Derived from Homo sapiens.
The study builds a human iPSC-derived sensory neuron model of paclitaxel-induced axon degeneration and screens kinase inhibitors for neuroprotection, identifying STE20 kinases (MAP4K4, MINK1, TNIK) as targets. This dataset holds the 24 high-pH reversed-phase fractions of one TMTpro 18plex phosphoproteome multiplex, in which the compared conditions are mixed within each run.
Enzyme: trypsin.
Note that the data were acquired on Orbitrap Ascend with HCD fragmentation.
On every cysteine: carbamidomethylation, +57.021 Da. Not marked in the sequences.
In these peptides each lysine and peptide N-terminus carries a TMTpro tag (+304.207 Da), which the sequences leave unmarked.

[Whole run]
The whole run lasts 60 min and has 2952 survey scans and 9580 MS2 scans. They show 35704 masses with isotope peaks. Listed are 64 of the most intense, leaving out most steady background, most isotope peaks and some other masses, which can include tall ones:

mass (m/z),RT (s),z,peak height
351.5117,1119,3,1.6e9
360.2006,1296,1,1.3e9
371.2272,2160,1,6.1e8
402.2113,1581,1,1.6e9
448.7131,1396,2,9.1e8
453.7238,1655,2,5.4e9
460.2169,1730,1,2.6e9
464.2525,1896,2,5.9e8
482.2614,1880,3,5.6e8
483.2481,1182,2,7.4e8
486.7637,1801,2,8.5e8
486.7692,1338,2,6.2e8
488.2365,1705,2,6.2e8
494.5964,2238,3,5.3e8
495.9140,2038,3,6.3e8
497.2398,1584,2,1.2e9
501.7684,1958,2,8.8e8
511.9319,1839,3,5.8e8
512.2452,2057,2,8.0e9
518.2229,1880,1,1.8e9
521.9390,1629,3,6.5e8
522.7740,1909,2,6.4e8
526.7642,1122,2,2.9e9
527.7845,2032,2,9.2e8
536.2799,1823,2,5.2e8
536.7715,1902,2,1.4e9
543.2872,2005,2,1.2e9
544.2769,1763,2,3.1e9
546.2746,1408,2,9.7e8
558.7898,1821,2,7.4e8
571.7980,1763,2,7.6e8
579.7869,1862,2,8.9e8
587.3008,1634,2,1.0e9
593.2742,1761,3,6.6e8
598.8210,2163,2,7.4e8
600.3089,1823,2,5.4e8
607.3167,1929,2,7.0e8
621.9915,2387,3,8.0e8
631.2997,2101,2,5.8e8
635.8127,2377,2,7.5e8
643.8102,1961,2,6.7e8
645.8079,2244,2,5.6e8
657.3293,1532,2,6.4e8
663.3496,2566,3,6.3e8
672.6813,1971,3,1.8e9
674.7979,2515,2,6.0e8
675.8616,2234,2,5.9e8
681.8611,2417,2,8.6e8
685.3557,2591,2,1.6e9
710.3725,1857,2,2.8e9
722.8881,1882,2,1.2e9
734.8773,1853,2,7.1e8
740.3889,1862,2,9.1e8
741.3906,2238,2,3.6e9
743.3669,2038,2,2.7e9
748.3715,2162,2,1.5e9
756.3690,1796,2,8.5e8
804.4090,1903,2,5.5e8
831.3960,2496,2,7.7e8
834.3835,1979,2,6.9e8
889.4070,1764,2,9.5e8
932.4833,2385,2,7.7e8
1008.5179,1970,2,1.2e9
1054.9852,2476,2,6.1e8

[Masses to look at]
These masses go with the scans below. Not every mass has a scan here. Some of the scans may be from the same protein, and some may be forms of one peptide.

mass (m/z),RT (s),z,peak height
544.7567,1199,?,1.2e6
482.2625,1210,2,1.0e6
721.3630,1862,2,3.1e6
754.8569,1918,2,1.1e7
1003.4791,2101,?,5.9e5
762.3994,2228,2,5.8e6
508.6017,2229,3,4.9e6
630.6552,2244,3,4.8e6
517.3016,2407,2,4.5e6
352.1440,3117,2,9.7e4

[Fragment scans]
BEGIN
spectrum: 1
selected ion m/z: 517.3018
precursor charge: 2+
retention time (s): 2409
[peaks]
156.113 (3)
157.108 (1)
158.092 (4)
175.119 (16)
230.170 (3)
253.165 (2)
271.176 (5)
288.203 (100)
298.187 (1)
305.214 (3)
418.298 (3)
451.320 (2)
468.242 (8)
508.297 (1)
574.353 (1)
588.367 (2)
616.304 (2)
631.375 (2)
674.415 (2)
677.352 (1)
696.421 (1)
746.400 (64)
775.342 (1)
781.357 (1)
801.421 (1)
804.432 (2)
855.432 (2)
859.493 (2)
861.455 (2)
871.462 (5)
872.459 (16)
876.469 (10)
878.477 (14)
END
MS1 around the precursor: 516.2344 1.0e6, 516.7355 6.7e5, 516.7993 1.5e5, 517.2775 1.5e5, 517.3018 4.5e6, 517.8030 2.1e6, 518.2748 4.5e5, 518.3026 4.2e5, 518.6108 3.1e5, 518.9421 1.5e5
Marked peaks: 175.119: y1, 288.203: y2, 616.304: y6, 418.298: b1, 574.353: b3, 631.375: b4, 746.400: b5, 157.108: y1-18, 158.092: y1-17, 271.176: y2-17, 508.297: parent-18^2+, 305.214: whole tag
Candidate: LSS[Dehydrated]GDLR
Probability correct: 45%
Also possible: LS[Dehydrated]SGDLR (40%)
Localization is not certain.
From: Pleckstrin homology-like domain family B member 1 (PHLDB1, Q86UU1)

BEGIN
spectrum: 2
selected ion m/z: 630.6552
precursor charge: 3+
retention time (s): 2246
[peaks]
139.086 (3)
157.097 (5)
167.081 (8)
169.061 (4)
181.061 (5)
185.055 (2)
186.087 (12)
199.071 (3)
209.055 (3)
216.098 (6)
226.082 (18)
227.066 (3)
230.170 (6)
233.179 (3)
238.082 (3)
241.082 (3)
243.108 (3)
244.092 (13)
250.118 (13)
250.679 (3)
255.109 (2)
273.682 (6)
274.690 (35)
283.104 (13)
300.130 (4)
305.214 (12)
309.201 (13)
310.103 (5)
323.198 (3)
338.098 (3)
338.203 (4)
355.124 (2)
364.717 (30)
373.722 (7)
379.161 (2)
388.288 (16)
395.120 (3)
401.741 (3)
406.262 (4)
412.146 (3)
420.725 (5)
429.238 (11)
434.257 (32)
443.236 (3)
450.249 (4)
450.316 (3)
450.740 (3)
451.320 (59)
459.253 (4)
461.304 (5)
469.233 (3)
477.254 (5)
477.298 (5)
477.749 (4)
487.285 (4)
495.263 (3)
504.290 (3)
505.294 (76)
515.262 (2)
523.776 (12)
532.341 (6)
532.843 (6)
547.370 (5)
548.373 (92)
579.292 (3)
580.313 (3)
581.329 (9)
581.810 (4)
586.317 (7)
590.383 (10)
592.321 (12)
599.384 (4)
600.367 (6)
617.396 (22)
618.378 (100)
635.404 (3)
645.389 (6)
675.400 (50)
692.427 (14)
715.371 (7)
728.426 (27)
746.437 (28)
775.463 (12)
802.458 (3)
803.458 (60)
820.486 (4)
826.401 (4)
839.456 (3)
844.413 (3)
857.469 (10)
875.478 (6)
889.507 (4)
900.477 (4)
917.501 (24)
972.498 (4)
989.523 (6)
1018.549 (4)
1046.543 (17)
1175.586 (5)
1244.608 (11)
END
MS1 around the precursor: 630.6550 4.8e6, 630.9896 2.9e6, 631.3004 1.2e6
Marked peaks: 451.320: y1, 548.373: y2, 274.690: y2^2+, 715.371: y3, 844.413: y4, 434.257: b1, 505.294: b2, 618.378: b3, 675.400: b4, 803.458: b5, 917.501: b6, 1046.543: b7, 1175.586: b8, 617.396: y3-98, 309.201: y3-98^2+, 746.437: y4-98, 826.401: y4-18, 373.722: y4-98^2+, 875.478: y5-98, 989.523: y6-98, 495.263: y6-98^2+, 487.285: b2-18, 600.367: b3-18, 900.477: b6-17, 1244.608: b9-98, 406.262: a1, 477.298: a2, 590.383: a3, 775.463: a5, 889.507: a6, 1018.549: a7, 186.087: internal GQ, 216.098: internal NE-28, 226.082: internal NE-18, 243.108: internal QN, 244.092: internal NE, 300.130: internal GQN, 305.214: whole tag
Candidate: EALGQNEES[Phospho]PK
Probability correct: 99%
Also possible: nothing close
From: tRNA endonuclease ANKZF1 (ANKZF1, Q9H8Y5)

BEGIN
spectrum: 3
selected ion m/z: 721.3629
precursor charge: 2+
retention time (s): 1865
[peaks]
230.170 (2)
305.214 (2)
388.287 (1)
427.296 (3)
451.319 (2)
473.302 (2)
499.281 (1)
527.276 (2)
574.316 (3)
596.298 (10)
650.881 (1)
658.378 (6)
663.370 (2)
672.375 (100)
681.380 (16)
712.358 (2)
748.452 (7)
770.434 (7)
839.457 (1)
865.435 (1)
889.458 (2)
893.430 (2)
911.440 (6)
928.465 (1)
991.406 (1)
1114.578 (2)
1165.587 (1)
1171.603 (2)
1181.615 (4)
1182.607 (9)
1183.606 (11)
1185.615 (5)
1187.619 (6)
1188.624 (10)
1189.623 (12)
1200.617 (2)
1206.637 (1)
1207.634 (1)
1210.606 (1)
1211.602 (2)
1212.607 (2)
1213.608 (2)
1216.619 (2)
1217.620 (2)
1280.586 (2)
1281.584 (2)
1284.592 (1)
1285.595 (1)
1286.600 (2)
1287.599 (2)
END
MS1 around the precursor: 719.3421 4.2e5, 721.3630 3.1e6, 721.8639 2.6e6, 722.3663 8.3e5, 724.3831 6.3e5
Marked peaks: none made
Candidate: no reliable match

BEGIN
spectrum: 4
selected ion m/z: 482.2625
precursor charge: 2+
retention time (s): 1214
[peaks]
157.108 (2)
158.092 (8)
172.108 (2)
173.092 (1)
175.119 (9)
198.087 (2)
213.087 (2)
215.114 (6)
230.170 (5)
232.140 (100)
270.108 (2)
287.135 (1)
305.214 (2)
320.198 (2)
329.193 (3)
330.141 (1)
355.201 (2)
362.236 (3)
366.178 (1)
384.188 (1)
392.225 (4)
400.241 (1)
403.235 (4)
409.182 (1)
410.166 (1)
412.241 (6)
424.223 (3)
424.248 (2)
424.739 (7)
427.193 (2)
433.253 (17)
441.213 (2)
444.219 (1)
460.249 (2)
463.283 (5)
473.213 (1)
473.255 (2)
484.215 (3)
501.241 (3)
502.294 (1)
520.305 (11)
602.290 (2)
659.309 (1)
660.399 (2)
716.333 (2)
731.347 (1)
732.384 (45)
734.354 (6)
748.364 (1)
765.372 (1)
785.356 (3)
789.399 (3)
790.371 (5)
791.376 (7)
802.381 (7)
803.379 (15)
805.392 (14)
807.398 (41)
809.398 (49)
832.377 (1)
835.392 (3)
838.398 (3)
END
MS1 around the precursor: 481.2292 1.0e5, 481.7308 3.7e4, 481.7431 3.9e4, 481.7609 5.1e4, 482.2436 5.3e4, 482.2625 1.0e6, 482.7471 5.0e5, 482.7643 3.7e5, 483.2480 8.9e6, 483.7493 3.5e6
Marked peaks: 175.119: y1, 232.140: y2, 444.219: y4, 501.241: y5, 602.290: y6, 362.236: b1, 463.283: b2, 520.305: b3, 732.384: b5, 789.399: b6, 157.108: y1-18, 158.092: y1-17, 215.114: y2-17, 330.141: y3-17, 427.193: y4-17, 484.215: y5-17, 502.294: b3-18, 473.255: parent-18^2+, 213.087: internal PD, 270.108: internal GPD, 305.214: whole tag
Candidate: GTGPDGR
Probability correct: 95%
Also possible: nothing close
From: Dihydrolipoyllysine-residue acetyltransferase component of pyruvate dehydrogenase complex, mitochondrial (DLAT, P10515)

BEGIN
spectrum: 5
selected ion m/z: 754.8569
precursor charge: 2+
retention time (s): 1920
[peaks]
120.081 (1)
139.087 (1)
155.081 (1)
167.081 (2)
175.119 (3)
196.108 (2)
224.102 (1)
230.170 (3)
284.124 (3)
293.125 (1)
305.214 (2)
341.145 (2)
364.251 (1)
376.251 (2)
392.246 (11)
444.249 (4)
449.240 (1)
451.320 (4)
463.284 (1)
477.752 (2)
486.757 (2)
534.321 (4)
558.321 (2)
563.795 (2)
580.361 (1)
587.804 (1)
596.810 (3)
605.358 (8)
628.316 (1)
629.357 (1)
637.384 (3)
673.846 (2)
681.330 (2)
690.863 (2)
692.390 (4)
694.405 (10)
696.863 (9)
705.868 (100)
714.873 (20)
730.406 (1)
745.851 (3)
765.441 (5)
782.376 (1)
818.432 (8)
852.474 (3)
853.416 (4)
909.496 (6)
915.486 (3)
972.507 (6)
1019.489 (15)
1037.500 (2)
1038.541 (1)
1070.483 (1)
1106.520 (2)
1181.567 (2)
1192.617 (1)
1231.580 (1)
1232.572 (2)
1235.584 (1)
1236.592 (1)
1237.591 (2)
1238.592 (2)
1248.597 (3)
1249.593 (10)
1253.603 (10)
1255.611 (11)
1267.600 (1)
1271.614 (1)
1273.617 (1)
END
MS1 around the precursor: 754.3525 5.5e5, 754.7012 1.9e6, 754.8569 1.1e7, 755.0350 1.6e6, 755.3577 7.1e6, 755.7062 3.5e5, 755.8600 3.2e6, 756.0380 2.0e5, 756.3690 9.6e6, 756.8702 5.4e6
Marked peaks: 175.119: y1, 681.330: y6, 782.376: y7, 853.416: y8, 392.246: b1, 1019.489: y10-98, 558.321: b3-98, 629.357: b4-98, 730.406: b5-98, 915.486: b7-98, 364.251: a1, 705.868: parent-98^2+, 745.851: parent-18^2+, 120.081: imm(F), 305.214: whole tag
Candidate: SPS[Phospho]ATGQSSFR
Probability correct: 80%
Also possible: S[Phospho]PSATGQSSFR (20%)
Localization is not certain.
From: Microtubule-associated serine/threonine-protein kinase 4 (MAST4, O15021)

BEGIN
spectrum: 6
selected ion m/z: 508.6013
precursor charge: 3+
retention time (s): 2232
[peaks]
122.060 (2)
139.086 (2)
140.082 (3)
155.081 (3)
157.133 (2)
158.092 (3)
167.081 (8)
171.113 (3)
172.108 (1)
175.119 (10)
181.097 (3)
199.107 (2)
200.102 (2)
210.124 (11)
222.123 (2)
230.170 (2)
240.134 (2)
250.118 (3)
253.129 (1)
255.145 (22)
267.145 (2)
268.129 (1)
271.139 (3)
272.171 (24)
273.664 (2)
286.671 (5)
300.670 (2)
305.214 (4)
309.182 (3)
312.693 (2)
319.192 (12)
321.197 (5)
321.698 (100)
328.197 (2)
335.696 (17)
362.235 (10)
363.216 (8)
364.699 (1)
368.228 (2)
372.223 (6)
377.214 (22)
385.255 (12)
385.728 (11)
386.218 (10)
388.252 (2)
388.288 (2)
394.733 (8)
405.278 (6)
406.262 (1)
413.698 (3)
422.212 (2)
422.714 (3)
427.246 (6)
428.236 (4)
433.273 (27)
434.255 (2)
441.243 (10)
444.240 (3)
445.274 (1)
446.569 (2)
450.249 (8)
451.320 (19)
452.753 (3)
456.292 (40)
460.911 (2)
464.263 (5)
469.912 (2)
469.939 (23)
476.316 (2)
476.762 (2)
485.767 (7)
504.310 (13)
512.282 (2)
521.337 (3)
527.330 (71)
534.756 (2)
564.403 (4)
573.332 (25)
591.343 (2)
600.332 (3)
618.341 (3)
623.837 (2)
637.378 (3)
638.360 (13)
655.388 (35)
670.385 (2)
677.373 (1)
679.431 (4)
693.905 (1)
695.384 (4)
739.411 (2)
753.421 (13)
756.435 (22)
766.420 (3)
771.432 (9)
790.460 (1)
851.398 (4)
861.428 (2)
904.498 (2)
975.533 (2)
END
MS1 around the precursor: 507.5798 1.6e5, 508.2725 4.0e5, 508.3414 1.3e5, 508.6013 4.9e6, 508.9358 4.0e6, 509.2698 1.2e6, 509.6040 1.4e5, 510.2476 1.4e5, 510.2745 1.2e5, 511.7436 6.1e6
Marked peaks: 175.119: y1, 272.171: y2, 385.255: y3, 456.292: y4, 527.330: y5, 655.388: y6, 328.197: y6^2+, 756.435: y7, 427.246: y8^2+, 362.235: b1, 433.273: b2, 504.310: b3, 158.092: y1-17, 255.145: y2-17, 368.228: y3-17, 638.360: y6-17, 739.411: y7-17, 573.332: b4-98, 670.385: b5-98, 771.432: b6-98, 851.398: b6-18, 405.278: a2, 476.316: a3, 171.113: internal PT-28, 172.108: internal QA-28, 181.097: internal PT-18, 199.107: internal PT, 200.102: internal QA, 271.139: internal QAA, 305.214: whole tag
Candidate: GAAS[Phospho]PTQAALPR
Probability correct: 99%
Also possible: nothing close
From: Ras-associating and dilute domain-containing protein (RADIL, Q96JH8)

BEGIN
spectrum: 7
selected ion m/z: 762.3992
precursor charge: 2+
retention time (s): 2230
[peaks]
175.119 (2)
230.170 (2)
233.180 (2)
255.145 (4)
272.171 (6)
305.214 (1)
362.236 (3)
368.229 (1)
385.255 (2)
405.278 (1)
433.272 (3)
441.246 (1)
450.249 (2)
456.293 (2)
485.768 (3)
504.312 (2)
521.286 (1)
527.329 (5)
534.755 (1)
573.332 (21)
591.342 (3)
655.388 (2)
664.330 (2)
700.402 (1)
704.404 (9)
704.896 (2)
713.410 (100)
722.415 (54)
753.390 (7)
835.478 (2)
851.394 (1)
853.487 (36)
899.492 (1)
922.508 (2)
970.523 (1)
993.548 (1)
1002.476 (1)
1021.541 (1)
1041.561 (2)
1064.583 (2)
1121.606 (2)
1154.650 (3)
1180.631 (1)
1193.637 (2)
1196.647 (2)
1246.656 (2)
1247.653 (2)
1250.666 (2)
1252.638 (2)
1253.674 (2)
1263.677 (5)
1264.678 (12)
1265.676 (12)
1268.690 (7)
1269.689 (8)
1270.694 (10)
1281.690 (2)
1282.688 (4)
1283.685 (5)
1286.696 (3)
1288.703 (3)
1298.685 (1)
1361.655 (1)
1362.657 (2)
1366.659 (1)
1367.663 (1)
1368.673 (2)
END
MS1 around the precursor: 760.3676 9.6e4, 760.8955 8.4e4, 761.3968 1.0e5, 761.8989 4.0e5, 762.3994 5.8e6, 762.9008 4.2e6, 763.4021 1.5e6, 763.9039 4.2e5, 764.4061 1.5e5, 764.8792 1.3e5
The same neutral mass as scan 6, at another charge and at about the same time. Recurring here: that scan's b2, b3, y1, y2, y3, y4, y5 and y6.
Marked peaks: 175.119: y1, 272.171: y2, 385.255: y3, 456.293: y4, 527.329: y5, 655.388: y6, 853.487: y8, 362.236: b1, 433.272: b2, 504.312: b3, 255.145: y2-17, 368.229: y3-17, 835.478: y8-18, 922.508: y9-98, 1002.476: y9-18, 993.548: y10-98, 1064.583: y11-98, 573.332: b4-98, 851.394: b6-18, 899.492: b7-98, 970.523: b8-98, 1041.561: b9-98, 1154.650: b10-98, 405.278: a2, 713.410: parent-98^2+, 753.390: parent-18^2+, 305.214: whole tag
Candidate: GAAS[Phospho]PTQAALPR
Probability correct: 99%
Also possible: nothing close
From: Ras-associating and dilute domain-containing protein (RADIL, Q96JH8)

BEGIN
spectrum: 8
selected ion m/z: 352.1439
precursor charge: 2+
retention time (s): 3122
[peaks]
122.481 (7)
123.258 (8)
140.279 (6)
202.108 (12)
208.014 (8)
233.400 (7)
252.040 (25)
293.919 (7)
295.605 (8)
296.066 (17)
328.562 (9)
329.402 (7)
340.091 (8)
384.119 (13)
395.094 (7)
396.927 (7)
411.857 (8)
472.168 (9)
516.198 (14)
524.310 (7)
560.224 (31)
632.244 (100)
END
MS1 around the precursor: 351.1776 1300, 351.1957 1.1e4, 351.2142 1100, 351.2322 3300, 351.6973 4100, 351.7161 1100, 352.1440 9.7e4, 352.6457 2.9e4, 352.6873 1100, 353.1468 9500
Marked peaks: none made
Candidate: no confident match

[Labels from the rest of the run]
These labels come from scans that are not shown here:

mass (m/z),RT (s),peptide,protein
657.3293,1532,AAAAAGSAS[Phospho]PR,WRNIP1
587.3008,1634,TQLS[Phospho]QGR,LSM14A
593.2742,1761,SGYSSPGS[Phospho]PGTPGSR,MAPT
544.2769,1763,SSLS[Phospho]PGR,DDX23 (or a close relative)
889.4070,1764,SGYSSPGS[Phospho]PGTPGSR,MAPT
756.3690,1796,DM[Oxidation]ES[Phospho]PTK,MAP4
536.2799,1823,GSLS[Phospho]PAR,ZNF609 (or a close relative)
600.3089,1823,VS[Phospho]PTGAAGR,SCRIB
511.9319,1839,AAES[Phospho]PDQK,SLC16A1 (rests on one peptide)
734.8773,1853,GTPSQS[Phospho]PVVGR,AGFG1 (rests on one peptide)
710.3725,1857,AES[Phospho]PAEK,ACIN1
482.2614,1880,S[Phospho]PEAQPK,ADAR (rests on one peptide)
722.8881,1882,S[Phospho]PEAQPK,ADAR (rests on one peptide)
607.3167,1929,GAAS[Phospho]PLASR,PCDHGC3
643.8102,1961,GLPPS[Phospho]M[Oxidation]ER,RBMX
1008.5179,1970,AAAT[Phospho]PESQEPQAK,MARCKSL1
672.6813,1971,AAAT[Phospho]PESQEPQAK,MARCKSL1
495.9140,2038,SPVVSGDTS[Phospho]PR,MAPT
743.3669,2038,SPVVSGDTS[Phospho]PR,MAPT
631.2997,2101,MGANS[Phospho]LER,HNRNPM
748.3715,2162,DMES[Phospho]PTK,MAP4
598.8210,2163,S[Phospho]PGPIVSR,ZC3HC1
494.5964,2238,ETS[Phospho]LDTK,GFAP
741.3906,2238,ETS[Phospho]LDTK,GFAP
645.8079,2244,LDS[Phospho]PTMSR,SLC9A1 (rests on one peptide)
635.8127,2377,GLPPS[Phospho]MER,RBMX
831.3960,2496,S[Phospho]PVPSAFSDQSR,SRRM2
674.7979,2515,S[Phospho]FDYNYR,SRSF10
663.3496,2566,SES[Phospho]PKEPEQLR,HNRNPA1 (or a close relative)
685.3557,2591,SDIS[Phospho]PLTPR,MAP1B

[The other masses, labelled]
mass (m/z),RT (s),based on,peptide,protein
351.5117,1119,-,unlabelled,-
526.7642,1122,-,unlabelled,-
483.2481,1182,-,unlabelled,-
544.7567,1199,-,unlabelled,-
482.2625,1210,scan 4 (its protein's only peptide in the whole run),GTGPDGR,DLAT (rests on one peptide)
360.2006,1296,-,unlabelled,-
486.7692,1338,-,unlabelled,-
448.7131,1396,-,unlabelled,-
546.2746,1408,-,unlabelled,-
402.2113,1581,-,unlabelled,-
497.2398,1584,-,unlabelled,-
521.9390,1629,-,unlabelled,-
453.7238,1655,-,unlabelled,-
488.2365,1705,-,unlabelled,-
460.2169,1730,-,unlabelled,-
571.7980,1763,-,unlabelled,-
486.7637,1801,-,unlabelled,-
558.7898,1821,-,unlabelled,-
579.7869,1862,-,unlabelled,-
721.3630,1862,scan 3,unlabelled,-
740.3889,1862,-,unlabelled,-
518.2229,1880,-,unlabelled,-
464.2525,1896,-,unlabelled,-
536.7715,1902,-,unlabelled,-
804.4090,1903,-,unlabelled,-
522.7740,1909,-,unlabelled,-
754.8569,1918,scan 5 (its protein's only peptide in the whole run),SPS[Phospho]ATGQSSFR (site uncertain),MAST4 (rests on one peptide)
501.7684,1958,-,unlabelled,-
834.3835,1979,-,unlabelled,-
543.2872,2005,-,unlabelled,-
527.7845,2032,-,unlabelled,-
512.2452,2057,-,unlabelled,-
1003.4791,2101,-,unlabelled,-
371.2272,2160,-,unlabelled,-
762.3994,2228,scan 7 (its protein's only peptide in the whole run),GAAS[Phospho]PTQAALPR,RADIL (rests on one peptide)
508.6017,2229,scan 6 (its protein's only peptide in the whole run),GAAS[Phospho]PTQAALPR,RADIL (rests on one peptide)
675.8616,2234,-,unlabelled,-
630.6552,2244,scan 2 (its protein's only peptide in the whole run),EALGQNEES[Phospho]PK,ANKZF1 (rests on one peptide)
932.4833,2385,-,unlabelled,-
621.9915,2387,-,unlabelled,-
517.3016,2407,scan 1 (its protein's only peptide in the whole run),LSS[Dehydrated]GDLR (site uncertain),PHLDB1 (rests on one peptide)
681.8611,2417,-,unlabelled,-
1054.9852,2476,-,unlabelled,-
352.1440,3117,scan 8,unlabelled,-